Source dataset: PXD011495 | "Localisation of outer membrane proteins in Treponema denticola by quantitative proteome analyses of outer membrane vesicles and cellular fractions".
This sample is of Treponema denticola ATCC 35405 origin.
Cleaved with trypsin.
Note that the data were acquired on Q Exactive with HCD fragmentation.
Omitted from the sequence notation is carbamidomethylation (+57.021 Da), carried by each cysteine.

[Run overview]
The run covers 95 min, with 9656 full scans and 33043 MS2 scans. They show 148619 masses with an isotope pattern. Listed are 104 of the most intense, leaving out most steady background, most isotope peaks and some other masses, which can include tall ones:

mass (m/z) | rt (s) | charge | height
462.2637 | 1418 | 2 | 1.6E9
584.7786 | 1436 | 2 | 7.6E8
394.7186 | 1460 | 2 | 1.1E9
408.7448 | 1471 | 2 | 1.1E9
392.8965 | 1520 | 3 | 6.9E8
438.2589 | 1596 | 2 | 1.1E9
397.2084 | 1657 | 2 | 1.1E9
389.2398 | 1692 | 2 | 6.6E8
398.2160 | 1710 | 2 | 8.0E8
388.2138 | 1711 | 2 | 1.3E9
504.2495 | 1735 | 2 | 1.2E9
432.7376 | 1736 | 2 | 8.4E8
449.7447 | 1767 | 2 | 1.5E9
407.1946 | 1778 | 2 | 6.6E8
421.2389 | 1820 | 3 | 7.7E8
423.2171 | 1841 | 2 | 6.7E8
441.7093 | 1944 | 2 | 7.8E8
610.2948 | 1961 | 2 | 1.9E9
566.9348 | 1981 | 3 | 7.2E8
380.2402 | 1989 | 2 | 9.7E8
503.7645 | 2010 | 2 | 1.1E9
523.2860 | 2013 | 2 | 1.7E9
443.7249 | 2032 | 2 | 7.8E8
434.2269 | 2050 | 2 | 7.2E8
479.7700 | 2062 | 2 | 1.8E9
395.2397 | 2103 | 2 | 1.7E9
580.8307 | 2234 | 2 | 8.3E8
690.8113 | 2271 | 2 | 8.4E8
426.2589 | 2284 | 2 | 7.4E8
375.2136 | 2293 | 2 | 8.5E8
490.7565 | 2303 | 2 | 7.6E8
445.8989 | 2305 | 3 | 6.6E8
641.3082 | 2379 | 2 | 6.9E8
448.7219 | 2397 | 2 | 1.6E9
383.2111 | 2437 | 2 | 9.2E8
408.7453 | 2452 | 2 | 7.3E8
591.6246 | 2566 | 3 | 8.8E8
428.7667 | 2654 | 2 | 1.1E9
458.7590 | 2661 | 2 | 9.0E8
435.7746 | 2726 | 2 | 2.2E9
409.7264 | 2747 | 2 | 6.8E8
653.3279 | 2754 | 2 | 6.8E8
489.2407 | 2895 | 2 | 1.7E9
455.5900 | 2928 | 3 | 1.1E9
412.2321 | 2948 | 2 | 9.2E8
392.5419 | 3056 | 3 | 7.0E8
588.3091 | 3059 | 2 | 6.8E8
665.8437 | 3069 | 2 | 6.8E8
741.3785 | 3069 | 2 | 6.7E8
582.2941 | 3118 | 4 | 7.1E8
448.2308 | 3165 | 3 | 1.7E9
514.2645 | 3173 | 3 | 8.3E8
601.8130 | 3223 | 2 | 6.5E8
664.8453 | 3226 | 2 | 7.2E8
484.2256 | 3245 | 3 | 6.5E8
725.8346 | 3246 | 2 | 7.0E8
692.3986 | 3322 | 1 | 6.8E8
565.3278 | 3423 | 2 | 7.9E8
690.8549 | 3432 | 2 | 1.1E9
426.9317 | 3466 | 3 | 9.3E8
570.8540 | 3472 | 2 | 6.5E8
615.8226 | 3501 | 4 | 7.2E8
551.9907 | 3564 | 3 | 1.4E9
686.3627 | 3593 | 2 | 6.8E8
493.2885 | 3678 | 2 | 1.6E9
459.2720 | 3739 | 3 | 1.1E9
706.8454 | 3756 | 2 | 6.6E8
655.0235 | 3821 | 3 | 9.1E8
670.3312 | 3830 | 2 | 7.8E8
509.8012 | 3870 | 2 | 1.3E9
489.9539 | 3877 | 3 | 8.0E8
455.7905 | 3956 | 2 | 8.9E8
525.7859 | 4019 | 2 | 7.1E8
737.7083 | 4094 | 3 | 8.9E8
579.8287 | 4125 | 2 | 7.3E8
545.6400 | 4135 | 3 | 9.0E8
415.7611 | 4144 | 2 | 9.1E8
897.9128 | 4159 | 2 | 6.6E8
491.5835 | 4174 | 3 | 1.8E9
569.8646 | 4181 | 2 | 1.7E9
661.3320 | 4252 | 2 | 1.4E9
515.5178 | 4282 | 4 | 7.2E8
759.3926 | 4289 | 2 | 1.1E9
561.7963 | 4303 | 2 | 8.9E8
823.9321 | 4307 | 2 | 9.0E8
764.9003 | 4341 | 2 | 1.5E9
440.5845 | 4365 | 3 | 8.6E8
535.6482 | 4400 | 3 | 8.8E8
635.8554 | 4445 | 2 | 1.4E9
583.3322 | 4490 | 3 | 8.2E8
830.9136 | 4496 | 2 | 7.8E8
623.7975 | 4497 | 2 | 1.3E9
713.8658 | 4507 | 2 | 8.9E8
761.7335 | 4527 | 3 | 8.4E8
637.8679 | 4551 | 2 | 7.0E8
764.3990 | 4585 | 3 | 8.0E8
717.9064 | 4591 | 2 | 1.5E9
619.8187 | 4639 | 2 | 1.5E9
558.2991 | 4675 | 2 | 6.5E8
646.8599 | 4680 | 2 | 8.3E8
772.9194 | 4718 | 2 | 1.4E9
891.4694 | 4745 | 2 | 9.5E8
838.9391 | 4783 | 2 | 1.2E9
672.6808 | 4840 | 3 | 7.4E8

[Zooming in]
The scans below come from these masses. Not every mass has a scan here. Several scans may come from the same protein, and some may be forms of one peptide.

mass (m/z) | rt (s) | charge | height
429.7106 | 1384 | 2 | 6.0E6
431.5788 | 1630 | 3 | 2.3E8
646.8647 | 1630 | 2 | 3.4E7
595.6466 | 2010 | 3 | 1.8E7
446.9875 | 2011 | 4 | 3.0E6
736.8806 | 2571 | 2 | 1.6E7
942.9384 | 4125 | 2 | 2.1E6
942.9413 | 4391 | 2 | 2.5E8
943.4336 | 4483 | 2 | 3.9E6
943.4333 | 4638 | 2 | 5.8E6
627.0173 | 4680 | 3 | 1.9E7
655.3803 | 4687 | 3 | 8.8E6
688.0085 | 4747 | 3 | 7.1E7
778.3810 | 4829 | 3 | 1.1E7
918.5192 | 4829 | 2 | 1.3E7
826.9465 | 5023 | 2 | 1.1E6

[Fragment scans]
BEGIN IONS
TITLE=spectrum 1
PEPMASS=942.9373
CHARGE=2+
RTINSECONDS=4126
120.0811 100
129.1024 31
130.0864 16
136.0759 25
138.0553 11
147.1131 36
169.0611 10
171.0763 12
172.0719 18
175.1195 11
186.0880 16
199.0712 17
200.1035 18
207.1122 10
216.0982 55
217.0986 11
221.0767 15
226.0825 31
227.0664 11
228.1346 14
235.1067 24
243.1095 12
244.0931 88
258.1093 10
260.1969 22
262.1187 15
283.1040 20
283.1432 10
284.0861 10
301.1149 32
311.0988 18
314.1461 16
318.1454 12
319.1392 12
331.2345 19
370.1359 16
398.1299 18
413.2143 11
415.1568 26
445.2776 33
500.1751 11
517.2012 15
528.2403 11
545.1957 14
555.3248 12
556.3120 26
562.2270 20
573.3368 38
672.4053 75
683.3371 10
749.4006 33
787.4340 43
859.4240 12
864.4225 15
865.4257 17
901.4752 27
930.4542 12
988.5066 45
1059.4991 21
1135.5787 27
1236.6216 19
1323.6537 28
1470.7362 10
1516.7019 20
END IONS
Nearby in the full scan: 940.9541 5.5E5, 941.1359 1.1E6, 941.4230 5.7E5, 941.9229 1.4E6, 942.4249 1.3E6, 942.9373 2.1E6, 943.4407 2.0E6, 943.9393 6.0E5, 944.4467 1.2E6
Putative peptide: NEGNFSTFSNDVQNALK
Confidence: firm
Ions assigned: {"120.0811": "imm F", "129.1024": "y_1-18", "130.0864": "y_1-17", "147.1131": "y_1", "172.0719": "internal GN", "186.0880": "internal NA", "207.1122": "internal FS-28", "216.0982": "a_2", "217.0986": "internal FS-18", "226.0825": "b_2-18", "227.0664": "b_2-17", "228.1346": "internal VQ", "235.1067": "internal FS", "243.1095": "internal QN", "244.0931": "b_2", "260.1969": "y_2", "262.1187": "internal NF", "283.1040": "b_3-18", "284.0861": "b_3-17", "301.1149": "b_3", "314.1461": "internal QNA", "319.1392": "internal GNF", "331.2345": "y_3", "398.1299": "b_4-17", "413.2143": "internal VQNA", "415.1568": "b_4", "445.2776": "y_4", "545.1957": "b_5-17", "556.3120": "y_5-17", "562.2270": "b_5", "573.3368": "y_5", "672.4053": "y_6", "787.4340": "y_7", "901.4752": "y_8", "988.5066": "y_9", "1135.5787": "y_10", "1236.6216": "y_11", "1323.6537": "y_12", "1470.7362": "y_13"}

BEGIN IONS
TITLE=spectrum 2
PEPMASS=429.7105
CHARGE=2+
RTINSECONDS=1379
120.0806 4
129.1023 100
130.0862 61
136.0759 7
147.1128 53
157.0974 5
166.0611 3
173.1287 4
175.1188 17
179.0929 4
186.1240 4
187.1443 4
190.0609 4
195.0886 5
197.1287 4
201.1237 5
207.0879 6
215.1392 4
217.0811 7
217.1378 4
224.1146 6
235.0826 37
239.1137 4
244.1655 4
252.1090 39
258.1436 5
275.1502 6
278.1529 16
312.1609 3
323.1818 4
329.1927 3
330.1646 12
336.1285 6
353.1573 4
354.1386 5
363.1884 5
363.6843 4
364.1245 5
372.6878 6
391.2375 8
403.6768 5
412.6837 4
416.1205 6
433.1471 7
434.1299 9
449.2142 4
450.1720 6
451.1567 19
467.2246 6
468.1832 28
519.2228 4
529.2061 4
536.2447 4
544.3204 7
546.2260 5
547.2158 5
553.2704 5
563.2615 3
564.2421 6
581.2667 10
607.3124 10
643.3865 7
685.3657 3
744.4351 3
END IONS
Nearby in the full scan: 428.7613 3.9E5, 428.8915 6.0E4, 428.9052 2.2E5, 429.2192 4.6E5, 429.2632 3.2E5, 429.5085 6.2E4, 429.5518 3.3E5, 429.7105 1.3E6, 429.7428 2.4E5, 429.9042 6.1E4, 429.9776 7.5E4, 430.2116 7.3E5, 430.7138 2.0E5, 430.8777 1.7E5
Putative peptide: NHTDLMK
Confidence: firm
Ions assigned: {"129.1023": "y_1-18", "130.0862": "y_1-17", "147.1128": "y_1", "217.0811": "internal TD", "224.1146": "a_2", "235.0826": "b_2-17", "239.1137": "internal HT", "252.1090": "b_2", "278.1529": "y_2", "330.1646": "internal TDL", "336.1285": "b_3-17", "353.1573": "b_3", "354.1386": "internal HTD", "363.6843": "y_6-18^2+", "372.6878": "y_6^2+", "391.2375": "y_3", "450.1720": "b_4-18", "451.1567": "b_4-17", "467.2246": "internal HTDL", "468.1832": "b_4", "553.2704": "a_5", "563.2615": "b_5-18", "564.2421": "b_5-17", "581.2667": "b_5", "607.3124": "y_5"}

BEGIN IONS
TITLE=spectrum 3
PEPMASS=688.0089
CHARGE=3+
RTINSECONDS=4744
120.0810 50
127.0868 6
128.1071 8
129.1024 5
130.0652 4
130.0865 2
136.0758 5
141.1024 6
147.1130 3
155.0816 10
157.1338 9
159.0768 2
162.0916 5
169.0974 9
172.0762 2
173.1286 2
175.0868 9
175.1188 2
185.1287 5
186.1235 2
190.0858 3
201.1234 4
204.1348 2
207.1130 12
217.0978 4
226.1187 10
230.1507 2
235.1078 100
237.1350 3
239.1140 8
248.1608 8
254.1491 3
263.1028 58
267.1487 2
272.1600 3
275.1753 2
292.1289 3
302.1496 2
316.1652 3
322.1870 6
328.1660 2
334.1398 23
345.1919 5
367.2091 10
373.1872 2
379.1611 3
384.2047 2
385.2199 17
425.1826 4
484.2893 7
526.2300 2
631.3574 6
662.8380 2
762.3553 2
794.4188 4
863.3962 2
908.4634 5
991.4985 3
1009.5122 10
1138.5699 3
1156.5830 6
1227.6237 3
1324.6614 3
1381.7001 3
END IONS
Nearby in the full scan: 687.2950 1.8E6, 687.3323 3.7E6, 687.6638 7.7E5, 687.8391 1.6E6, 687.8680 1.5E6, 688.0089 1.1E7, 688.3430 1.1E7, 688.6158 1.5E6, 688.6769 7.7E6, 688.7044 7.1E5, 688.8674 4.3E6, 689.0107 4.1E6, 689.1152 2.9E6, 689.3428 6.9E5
Putative peptide: DFAISFGPAFTNYFVHTK
Confidence: firm
Ions assigned: {"120.0810": "imm F", "127.0868": "internal GP-28", "129.1024": "y_1-18", "130.0865": "y_1-17", "136.0758": "imm Y", "141.1024": "internal PA-28", "147.1130": "y_1", "155.0816": "internal GP", "157.1338": "internal AI-28", "169.0974": "internal PA", "173.1286": "internal IS-28", "185.1287": "internal AI", "201.1234": "internal IS", "226.1187": "internal GPA", "230.1507": "y_2-18", "235.1078": "a_2", "237.1350": "internal VH", "239.1140": "internal HT", "248.1608": "y_2", "254.1491": "internal AIS-18", "263.1028": "b_2", "272.1600": "internal AIS", "292.1289": "internal SFG", "302.1496": "internal FGP", "316.1652": "internal PAF", "334.1398": "b_3", "367.2091": "y_3-18", "373.1872": "internal FGPA", "379.1611": "internal TNY", "384.2047": "internal FVH", "385.2199": "y_3", "425.1826": "internal NYF", "484.2893": "y_4", "526.2300": "internal FTNY", "631.3574": "y_5", "662.8380": "y_11^2+", "794.4188": "y_6", "908.4634": "y_7", "991.4985": "y_8-18", "1009.5122": "y_8", "1138.5699": "y_9-18", "1156.5830": "y_9", "1227.6237": "y_10", "1324.6614": "y_11", "1381.7001": "y_12"}

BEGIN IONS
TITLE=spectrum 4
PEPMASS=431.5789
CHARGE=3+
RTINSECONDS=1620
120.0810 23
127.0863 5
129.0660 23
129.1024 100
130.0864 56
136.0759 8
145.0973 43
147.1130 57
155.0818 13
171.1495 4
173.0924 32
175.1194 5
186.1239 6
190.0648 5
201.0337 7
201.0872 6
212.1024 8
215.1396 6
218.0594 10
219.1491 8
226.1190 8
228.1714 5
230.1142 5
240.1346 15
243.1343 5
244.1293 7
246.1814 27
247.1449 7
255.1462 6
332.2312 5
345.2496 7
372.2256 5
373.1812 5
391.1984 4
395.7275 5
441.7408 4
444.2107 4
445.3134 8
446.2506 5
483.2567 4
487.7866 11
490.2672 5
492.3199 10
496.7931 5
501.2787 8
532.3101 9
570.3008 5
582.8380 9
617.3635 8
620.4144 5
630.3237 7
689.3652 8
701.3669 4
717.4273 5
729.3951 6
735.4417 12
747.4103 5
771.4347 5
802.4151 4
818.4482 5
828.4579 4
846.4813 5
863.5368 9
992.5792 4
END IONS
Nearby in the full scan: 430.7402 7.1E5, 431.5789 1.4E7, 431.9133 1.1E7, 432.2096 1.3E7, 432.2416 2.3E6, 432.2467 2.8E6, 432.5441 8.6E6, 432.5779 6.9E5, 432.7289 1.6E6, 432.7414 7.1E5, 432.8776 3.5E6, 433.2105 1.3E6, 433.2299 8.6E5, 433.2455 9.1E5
Putative peptide: GATAEKDKFVVK
Confidence: firm
Ions assigned: {"120.0810": "imm F", "129.0660": "b_2", "129.1024": "y_1-18", "130.0864": "y_1-17", "147.1130": "y_1", "212.1024": "b_3-18", "226.1190": "internal ATA-18", "228.1714": "y_2-18", "230.1142": "b_3", "244.1293": "internal ATA", "246.1814": "y_2", "345.2496": "y_3", "372.2256": "internal KDK", "391.1984": "internal DKF", "444.2107": "internal AEKD", "487.7866": "y_8-18^2+", "490.2672": "internal DKFV", "492.3199": "y_4", "496.7931": "y_8^2+", "532.3101": "y_9^2+", "582.8380": "y_10^2+", "620.4144": "y_5", "717.4273": "y_6-18", "735.4417": "y_6", "863.5368": "y_7", "992.5792": "y_8"}

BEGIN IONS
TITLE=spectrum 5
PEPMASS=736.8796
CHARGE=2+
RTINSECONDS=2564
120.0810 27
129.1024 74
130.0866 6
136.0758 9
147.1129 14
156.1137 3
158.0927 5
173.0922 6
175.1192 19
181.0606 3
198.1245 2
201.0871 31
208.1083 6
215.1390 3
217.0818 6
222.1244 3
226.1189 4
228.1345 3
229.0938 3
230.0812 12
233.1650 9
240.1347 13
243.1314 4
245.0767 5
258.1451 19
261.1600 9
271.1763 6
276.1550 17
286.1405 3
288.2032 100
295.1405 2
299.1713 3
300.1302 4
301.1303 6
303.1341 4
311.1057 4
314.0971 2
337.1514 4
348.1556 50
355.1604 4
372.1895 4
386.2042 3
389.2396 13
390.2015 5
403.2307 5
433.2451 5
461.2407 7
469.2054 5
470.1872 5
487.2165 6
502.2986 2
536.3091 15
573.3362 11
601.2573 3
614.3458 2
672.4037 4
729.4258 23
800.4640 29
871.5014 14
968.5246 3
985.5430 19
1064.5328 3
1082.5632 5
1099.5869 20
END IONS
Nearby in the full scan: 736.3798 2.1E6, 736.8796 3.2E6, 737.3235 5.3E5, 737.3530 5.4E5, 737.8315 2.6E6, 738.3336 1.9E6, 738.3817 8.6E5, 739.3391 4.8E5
Putative peptide: DEKNNAAGVAVDLR picked at isotope +1
Confidence: firm
Ions assigned: {"158.0927": "y_1-17", "175.1192": "y_1", "217.0818": "a_2", "228.1345": "internal AGV", "229.0938": "internal NN", "240.1347": "internal EK-18", "245.0767": "b_2", "258.1451": "internal EK", "271.1763": "y_2-17", "286.1405": "internal AVD", "288.2032": "y_2", "299.1713": "internal AAGV", "300.1302": "internal NNA", "355.1604": "b_3-18", "372.1895": "internal EKN", "386.2042": "y_3-17", "403.2307": "y_3", "469.2054": "b_4-18", "470.1872": "b_4-17", "487.2165": "b_4", "502.2986": "y_4", "573.3362": "y_5", "601.2573": "b_5", "614.3458": "y_12^2+", "672.4037": "y_6", "729.4258": "y_7", "800.4640": "y_8", "871.5014": "y_9", "968.5246": "y_10-17", "985.5430": "y_10", "1082.5632": "y_11-17", "1099.5869": "y_11"}

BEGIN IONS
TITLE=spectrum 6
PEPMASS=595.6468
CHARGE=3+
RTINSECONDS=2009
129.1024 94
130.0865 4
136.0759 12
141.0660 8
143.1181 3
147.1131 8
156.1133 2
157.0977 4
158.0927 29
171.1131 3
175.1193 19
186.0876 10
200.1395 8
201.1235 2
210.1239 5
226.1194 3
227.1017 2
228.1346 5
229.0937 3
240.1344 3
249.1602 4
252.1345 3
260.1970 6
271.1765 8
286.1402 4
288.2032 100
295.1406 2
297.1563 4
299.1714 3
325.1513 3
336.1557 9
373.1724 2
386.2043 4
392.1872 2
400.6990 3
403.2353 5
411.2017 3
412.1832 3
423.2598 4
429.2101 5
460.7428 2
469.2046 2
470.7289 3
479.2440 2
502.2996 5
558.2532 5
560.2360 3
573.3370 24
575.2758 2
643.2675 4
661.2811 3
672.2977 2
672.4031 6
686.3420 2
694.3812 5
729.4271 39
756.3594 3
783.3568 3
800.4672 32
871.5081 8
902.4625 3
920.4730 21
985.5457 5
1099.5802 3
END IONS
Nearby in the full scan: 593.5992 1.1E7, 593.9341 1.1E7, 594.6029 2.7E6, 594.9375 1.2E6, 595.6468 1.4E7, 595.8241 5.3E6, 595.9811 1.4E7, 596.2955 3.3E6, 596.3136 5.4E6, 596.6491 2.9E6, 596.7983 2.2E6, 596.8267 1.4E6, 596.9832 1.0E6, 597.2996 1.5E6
Putative peptide: NAKDEKNNAAGVAVDLR
Confidence: firm
Ions assigned: {"129.1024": "internal GV-28", "143.1181": "internal VA-28", "157.0977": "internal GV", "158.0927": "a_2", "171.1131": "internal VA", "175.1193": "y_1", "186.0876": "b_2", "200.1395": "internal AK", "228.1346": "internal AGV", "229.0937": "internal NN", "271.1765": "y_2-17", "286.1402": "internal AVD", "288.2032": "y_2", "297.1563": "b_3-17", "299.1714": "internal AAGV", "373.1724": "internal KDE", "386.2043": "y_3-17", "392.1872": "b_7-17^2+", "400.6990": "b_7^2+", "403.2353": "y_3", "411.2017": "b_4-18", "412.1832": "b_4-17", "429.2101": "b_4", "502.2996": "y_4", "558.2532": "b_5", "573.3370": "y_5", "672.4031": "y_6", "686.3420": "b_6", "729.4271": "y_7", "800.4672": "y_8", "871.5081": "y_9", "985.5457": "y_10", "1099.5802": "y_11"}

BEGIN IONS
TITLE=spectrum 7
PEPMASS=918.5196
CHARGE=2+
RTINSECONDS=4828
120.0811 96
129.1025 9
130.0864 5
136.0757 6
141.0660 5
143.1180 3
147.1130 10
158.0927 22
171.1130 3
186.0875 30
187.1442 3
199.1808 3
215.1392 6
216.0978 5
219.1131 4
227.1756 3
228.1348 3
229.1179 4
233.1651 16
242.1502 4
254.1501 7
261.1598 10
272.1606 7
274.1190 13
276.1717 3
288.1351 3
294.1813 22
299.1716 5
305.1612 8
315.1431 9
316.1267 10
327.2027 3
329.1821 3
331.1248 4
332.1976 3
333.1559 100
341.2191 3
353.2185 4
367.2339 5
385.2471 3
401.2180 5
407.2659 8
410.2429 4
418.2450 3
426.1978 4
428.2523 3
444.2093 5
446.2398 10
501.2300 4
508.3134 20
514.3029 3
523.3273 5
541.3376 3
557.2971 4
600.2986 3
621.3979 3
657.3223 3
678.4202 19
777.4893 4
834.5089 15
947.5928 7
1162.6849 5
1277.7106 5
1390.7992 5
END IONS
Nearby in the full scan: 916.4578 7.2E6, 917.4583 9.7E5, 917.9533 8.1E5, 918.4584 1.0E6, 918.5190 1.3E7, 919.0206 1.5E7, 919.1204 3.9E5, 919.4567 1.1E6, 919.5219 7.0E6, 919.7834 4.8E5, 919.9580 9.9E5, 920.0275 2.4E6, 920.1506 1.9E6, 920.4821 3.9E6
Putative peptide: NAFILDSQLGVGITLFK
Confidence: firm
Ions assigned: {"120.0811": "imm F", "129.1025": "y_1-18", "130.0864": "y_1-17", "143.1180": "internal LG-28", "147.1130": "y_1", "158.0927": "a_2", "171.1130": "internal LG", "186.0875": "b_2", "187.1442": "internal IT-28", "199.1808": "internal IL-28", "215.1392": "internal IT", "216.0978": "internal SQ", "219.1131": "internal AF", "227.1756": "internal IL", "229.1179": "internal LD", "233.1651": "internal FI-28", "242.1502": "internal QL", "254.1501": "internal GIT-18", "261.1598": "internal FI", "272.1606": "internal GIT", "276.1717": "y_2-18", "294.1813": "y_2", "299.1716": "internal QLG", "305.1612": "a_3", "315.1431": "b_3-18", "316.1267": "b_3-17", "327.2027": "internal LGVG", "329.1821": "internal SQL", "331.1248": "internal DSQ", "332.1976": "internal AFI", "333.1559": "b_3", "385.2471": "internal GITL", "407.2659": "y_3", "418.2450": "a_4", "444.2093": "internal LDSQ", "446.2398": "b_4", "508.3134": "y_4", "621.3979": "y_5", "657.3223": "b_6-17", "678.4202": "y_6", "777.4893": "y_7", "834.5089": "y_8", "947.5928": "y_9", "1162.6849": "y_11", "1277.7106": "y_12", "1390.7992": "y_13"}

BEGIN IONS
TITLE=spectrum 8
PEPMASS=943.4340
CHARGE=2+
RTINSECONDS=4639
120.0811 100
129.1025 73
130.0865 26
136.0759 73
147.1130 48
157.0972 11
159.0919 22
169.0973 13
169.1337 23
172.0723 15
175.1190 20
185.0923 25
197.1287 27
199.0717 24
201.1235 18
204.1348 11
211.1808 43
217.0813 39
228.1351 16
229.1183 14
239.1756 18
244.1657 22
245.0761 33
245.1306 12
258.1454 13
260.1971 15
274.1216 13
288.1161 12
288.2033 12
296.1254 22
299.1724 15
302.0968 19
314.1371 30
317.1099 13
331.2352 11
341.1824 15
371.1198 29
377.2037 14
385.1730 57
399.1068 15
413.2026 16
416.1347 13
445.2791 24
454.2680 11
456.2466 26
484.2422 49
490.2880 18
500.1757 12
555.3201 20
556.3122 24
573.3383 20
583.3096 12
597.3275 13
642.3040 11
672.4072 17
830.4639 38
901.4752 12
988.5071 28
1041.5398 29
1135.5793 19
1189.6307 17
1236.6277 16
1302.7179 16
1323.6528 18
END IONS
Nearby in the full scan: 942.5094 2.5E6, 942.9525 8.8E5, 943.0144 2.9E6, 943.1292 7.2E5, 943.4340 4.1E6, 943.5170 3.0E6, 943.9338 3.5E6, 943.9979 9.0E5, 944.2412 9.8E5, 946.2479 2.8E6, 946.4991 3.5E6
Compared with scan 1, the neutral mass is about 0.99 Da heavier. Shared peaks include that scan's y_4, y_5, y_6, y_8, y_9, y_10, y_11 and y_12.
Putative peptide: N(+0.98)EGNFSTFSNDVQNALK
Confidence: good
Ions assigned: {"120.0811": "imm F", "129.1025": "y_1-18", "130.0865": "y_1-17", "147.1130": "y_1", "217.0813": "a_2", "245.0761": "b_2", "260.1971": "y_2", "299.1724": "internal NAL", "302.0968": "b_3", "317.1099": "internal SND", "331.2352": "y_3", "399.1068": "b_4-17", "416.1347": "b_4", "445.2791": "y_4", "556.3122": "y_5-17", "573.3383": "y_5", "672.4072": "y_6", "901.4752": "y_8", "988.5071": "y_9", "1135.5793": "y_10", "1236.6277": "y_11", "1323.6528": "y_12"}

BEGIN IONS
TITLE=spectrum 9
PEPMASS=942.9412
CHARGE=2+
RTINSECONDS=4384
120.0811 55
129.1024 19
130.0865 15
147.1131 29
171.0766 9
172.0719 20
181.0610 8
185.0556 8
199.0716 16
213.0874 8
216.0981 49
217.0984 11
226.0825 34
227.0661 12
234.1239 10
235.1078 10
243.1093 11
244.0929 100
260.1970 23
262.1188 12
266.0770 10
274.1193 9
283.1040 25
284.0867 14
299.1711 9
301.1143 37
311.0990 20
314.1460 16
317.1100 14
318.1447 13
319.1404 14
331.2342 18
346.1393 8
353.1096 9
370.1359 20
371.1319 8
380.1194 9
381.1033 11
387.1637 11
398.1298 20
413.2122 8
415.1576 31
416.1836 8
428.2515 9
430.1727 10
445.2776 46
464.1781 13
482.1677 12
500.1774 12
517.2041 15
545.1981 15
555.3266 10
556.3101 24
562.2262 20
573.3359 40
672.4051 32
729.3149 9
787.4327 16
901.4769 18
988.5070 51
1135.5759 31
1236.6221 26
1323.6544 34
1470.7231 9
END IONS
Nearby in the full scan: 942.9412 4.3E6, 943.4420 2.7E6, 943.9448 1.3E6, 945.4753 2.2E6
Same precursor as scan 1, but 4 min later. Recurring here: scan 1's y_6, y_7, y_8, y_9, y_10, y_11, y_12 and y_13.
Putative peptide: NEGNFSTFSNDVQNALK
Confidence: firm
Ions assigned: {"120.0811": "imm F", "129.1024": "y_1-18", "130.0865": "y_1-17", "147.1131": "y_1", "172.0719": "internal GN", "216.0981": "a_2", "217.0984": "internal FS-18", "226.0825": "b_2-18", "227.0661": "b_2-17", "234.1239": "internal NF-28", "235.1078": "internal FS", "243.1093": "internal QN", "244.0929": "b_2", "260.1970": "y_2", "262.1188": "internal NF", "283.1040": "b_3-18", "284.0867": "b_3-17", "299.1711": "internal NAL", "301.1143": "b_3", "314.1460": "internal QNA", "317.1100": "internal SND", "319.1404": "internal GNF", "331.2342": "y_3", "387.1637": "a_4", "398.1298": "b_4-17", "413.2122": "internal VQNA", "415.1576": "b_4", "428.2515": "y_4-17", "445.2776": "y_4", "464.1781": "internal FSND", "545.1981": "b_5-17", "556.3101": "y_5-17", "562.2262": "b_5", "573.3359": "y_5", "672.4051": "y_6", "787.4327": "y_7", "901.4769": "y_8", "988.5070": "y_9", "1135.5759": "y_10", "1236.6221": "y_11", "1323.6544": "y_12", "1470.7231": "y_13"}

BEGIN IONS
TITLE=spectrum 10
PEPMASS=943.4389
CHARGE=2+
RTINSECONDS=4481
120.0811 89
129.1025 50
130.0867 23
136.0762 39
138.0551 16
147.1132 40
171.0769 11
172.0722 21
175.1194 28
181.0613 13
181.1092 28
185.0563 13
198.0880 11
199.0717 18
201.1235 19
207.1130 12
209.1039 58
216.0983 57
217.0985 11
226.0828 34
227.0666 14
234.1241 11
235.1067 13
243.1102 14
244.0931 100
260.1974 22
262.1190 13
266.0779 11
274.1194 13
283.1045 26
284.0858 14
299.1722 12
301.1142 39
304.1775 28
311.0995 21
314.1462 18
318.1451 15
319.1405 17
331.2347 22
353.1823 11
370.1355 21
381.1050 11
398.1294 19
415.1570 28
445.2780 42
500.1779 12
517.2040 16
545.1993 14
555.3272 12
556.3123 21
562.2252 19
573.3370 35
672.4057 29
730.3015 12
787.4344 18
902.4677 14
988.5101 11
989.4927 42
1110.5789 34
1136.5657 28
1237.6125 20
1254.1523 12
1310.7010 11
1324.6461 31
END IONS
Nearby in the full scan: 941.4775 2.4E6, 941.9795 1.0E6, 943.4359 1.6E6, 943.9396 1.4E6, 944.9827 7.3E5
The same precursor as scan 8, but 3 min earlier. A modification may sit on another residue here, which would move the fragments between the two sites. Recurring here: scan 8's y_1, y_2, y_3, y_4, y_5 and y_6.
Putative peptide: NEGNFSTFSN(+0.98)DVQNALK
Confidence: good
Ions assigned: {"120.0811": "imm F", "129.1025": "y_1-18", "130.0867": "y_1-17", "147.1132": "y_1", "172.0722": "internal GN", "207.1130": "internal FS-28", "216.0983": "a_2", "217.0985": "internal FS-18", "226.0828": "b_2-18", "227.0666": "b_2-17", "234.1241": "internal NF-28", "235.1067": "internal FS", "243.1102": "internal QN", "244.0931": "b_2", "260.1974": "y_2", "262.1190": "internal NF", "283.1045": "b_3-18", "284.0858": "b_3-17", "299.1722": "internal NAL", "301.1142": "b_3", "314.1462": "internal QNA", "319.1405": "internal GNF", "331.2347": "y_3", "398.1294": "b_4-17", "415.1570": "b_4", "445.2780": "y_4", "545.1993": "b_5-17", "556.3123": "y_5-17", "562.2252": "b_5", "573.3370": "y_5", "672.4057": "y_6", "787.4344": "y_7", "902.4677": "y_8", "989.4927": "y_9", "1136.5657": "y_10", "1237.6125": "y_11", "1324.6461": "y_12"}

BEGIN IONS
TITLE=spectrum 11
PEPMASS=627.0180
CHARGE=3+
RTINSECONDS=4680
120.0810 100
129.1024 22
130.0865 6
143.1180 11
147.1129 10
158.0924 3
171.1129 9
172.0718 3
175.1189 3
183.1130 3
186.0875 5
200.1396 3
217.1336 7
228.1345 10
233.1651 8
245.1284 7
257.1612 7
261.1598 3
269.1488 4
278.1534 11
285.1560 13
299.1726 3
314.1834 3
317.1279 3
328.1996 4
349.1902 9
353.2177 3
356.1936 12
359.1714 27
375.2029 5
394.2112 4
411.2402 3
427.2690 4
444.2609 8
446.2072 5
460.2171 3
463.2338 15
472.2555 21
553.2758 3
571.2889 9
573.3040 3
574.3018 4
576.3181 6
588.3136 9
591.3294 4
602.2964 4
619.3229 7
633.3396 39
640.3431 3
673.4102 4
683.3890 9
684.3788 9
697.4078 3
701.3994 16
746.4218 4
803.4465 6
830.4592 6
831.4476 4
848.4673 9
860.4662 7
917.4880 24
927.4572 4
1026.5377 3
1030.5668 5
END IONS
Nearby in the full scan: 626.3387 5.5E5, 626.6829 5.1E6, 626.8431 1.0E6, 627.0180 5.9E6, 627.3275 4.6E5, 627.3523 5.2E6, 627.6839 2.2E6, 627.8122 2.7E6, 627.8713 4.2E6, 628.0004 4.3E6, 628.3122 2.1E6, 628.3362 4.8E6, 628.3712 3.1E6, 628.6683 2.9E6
Putative peptide: KTPFNLFLGGGLGLNAMK picked at isotope +1
Confidence: firm
Ions assigned: {"120.0810": "imm F", "129.1024": "y_1-18", "130.0865": "y_1-17", "143.1180": "internal LG-28", "147.1129": "y_1", "158.0924": "internal NA-28", "171.1129": "internal LG", "172.0718": "internal GGG", "186.0875": "internal NA", "200.1396": "internal NL-28", "217.1336": "internal PF-28", "228.1345": "internal NL", "233.1651": "internal LF-28", "245.1284": "internal PF", "261.1598": "internal LF", "278.1534": "y_2", "285.1560": "internal GLN", "299.1726": "internal LNA", "317.1279": "internal NAM", "349.1902": "y_3", "356.1936": "internal GLNA", "359.1714": "internal PFN", "375.2029": "internal FNL", "446.2072": "y_4-17", "460.2171": "internal TPFN", "463.2338": "y_4", "472.2555": "internal PFNL", "571.2889": "b_5-17", "576.3181": "y_5", "588.3136": "b_5", "619.3229": "internal PFNLF", "633.3396": "y_6", "683.3890": "b_6-18", "684.3788": "b_6-17", "701.3994": "b_6", "746.4218": "y_7", "803.4465": "y_8", "830.4592": "b_7-18", "831.4476": "b_7-17", "848.4673": "b_7", "860.4662": "y_9", "917.4880": "y_10", "1030.5668": "y_11"}

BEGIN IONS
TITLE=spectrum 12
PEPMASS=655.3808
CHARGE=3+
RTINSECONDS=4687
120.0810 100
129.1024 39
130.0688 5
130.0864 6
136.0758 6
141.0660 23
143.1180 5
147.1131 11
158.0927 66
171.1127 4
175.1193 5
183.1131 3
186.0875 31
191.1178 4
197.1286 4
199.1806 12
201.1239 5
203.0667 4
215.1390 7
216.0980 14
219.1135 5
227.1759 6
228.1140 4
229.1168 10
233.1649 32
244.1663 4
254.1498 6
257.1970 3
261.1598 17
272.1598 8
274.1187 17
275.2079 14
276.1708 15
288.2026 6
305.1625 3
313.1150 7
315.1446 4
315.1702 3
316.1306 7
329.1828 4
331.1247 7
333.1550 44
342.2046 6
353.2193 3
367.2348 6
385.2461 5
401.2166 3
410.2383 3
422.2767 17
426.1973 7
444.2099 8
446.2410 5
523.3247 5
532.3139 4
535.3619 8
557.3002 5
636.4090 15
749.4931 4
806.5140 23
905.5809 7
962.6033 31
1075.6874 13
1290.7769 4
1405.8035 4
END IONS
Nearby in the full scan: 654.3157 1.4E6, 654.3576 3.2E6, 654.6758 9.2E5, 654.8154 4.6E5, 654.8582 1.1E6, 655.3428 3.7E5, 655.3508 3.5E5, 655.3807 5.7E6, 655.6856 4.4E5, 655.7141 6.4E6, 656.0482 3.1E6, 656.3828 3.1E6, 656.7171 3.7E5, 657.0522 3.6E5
Against scan 7, the neutral mass is about 128.10 Da heavier. Recurring here: scan 7's b_2, b_3, b_4 and y_1. Shifted by that mass: scan 7's y_2 to 422.2767 (y_3 here), y_3 to 535.3619 (y_4 here), y_4 to 636.4090 (y_5 here), y_5 to 749.4931 (y_6 here), y_6 to 806.5140 (y_7 here).
Putative peptide: NAFILDSQLGVGITLFKK
Confidence: firm
Ions assigned: {"120.0810": "imm F", "129.1024": "y_1-18", "130.0864": "y_1-17", "143.1180": "internal LG-28", "147.1131": "y_1", "158.0927": "a_2", "171.1127": "internal LG", "186.0875": "b_2", "191.1178": "internal AF-28", "197.1286": "internal IT-18", "199.1806": "internal IL-28", "201.1239": "internal LD-28", "203.0667": "internal DS", "215.1390": "internal IT", "216.0980": "internal SQ", "219.1135": "internal AF", "227.1759": "internal IL", "229.1168": "internal LD", "233.1649": "internal FI-28", "254.1498": "internal GIT-18", "257.1970": "y_2-18", "261.1598": "internal FI", "272.1598": "internal GIT", "275.2079": "y_2", "276.1708": "internal FK", "305.1625": "a_3", "313.1150": "internal DSQ-18", "315.1446": "b_3-18", "316.1306": "b_3-17", "329.1828": "internal SQL", "331.1247": "internal DSQ", "333.1550": "b_3", "342.2046": "internal ILD", "385.2461": "internal GITL", "422.2767": "y_3", "444.2099": "internal LDSQ", "446.2410": "b_4", "535.3619": "y_4", "636.4090": "y_5", "749.4931": "y_6", "806.5140": "y_7", "905.5809": "y_8", "962.6033": "y_9", "1075.6874": "y_10", "1290.7769": "y_12", "1405.8035": "y_13"}

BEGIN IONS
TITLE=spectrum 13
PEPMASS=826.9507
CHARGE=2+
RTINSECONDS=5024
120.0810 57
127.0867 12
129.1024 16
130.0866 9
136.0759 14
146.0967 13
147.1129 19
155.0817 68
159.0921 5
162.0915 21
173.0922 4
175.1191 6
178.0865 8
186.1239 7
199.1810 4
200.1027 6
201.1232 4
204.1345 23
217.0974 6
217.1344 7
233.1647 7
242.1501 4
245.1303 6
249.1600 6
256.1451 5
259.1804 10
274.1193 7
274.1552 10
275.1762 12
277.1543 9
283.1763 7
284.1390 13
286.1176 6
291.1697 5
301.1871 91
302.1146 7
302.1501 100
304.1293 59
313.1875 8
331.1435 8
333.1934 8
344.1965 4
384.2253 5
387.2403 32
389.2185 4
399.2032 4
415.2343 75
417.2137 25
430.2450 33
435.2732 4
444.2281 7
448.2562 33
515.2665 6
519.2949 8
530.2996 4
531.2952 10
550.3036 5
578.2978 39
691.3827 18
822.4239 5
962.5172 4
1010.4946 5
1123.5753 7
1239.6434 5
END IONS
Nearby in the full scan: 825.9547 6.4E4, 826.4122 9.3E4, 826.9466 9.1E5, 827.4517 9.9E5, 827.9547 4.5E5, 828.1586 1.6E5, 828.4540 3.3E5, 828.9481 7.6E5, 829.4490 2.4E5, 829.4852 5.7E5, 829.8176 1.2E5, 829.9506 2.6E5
Putative peptide: (+26.02)-AGFIYLMAQIAFPGK
Confidence: good
Ions assigned: {"120.0810": "imm F", "127.0867": "a_2", "129.1024": "y_1-18", "130.0866": "y_1-17", "136.0759": "imm Y", "147.1129": "y_1", "155.0817": "b_2", "186.1239": "y_2-18", "200.1027": "internal AQ", "204.1345": "y_2", "242.1501": "internal QI", "245.1303": "internal LM", "249.1600": "internal IY-28", "274.1552": "a_3", "277.1543": "internal IY", "283.1763": "y_3-18", "284.1390": "b_3-18", "301.1871": "y_3", "302.1501": "b_3", "313.1875": "internal AQI", "331.1435": "internal MAQ", "384.2253": "internal AQIA", "387.2403": "a_4", "415.2343": "b_4", "430.2450": "y_4-18", "444.2281": "internal LMAQ", "448.2562": "y_4", "519.2949": "y_5", "550.3036": "a_5", "578.2978": "b_5", "691.3827": "b_6", "822.4239": "b_7", "962.5172": "y_9"}

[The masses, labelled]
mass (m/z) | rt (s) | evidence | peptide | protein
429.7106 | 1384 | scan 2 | NHTDLMK | Outer membrane protein beta-barrel domain-containing protein (Q73JA2)
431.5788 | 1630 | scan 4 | GATAEKDKFVVK | Outer membrane protein beta-barrel domain-containing protein (Q73JA2)
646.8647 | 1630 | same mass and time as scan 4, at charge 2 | GATAEKDKFVVK | Outer membrane protein beta-barrel domain-containing protein (Q73JA2)
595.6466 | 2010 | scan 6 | NAKDEKNNAAGVAVDLR | Outer membrane protein beta-barrel domain-containing protein (Q73JA2)
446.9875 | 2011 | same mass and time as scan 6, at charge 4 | NAKDEKNNAAGVAVDLR | Outer membrane protein beta-barrel domain-containing protein (Q73JA2)
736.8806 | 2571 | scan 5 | DEKNNAAGVAVDLR picked at isotope +1 | Outer membrane protein beta-barrel domain-containing protein (Q73JA2)
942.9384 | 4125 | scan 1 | NEGNFSTFSNDVQNALK | Outer membrane protein beta-barrel domain-containing protein (Q73JA2)
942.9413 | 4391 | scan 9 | NEGNFSTFSNDVQNALK | Outer membrane protein beta-barrel domain-containing protein (Q73JA2)
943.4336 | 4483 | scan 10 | NEGNFSTFSN(+0.98)DVQNALK | Outer membrane protein beta-barrel domain-containing protein (Q73JA2)
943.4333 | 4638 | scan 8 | N(+0.98)EGNFSTFSNDVQNALK | Outer membrane protein beta-barrel domain-containing protein (Q73JA2)
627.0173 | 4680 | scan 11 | KTPFNLFLGGGLGLNAMK picked at isotope +1 | Outer membrane protein beta-barrel domain-containing protein (Q73JA2)
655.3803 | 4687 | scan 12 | NAFILDSQLGVGITLFKK | Outer membrane protein beta-barrel domain-containing protein (Q73JA2)
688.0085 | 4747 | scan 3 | DFAISFGPAFTNYFVHTK | Outer membrane protein beta-barrel domain-containing protein (Q73JA2)
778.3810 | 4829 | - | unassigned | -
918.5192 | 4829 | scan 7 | NAFILDSQLGVGITLFK | Outer membrane protein beta-barrel domain-containing protein (Q73JA2)
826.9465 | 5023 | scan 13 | (+26.02)-AGFIYLMAQIAFPGK | Outer membrane protein beta-barrel domain-containing protein (Q73JA2)

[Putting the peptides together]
- Scans 1, 2, 3, 4, 5, 6, 7, 8, 9, 10, 11, 12 and 13: 10 peptides of Outer membrane protein beta-barrel domain-containing protein (TDE_2673, Q73JA2). These scans cover residues 23-143 of its 235 residues.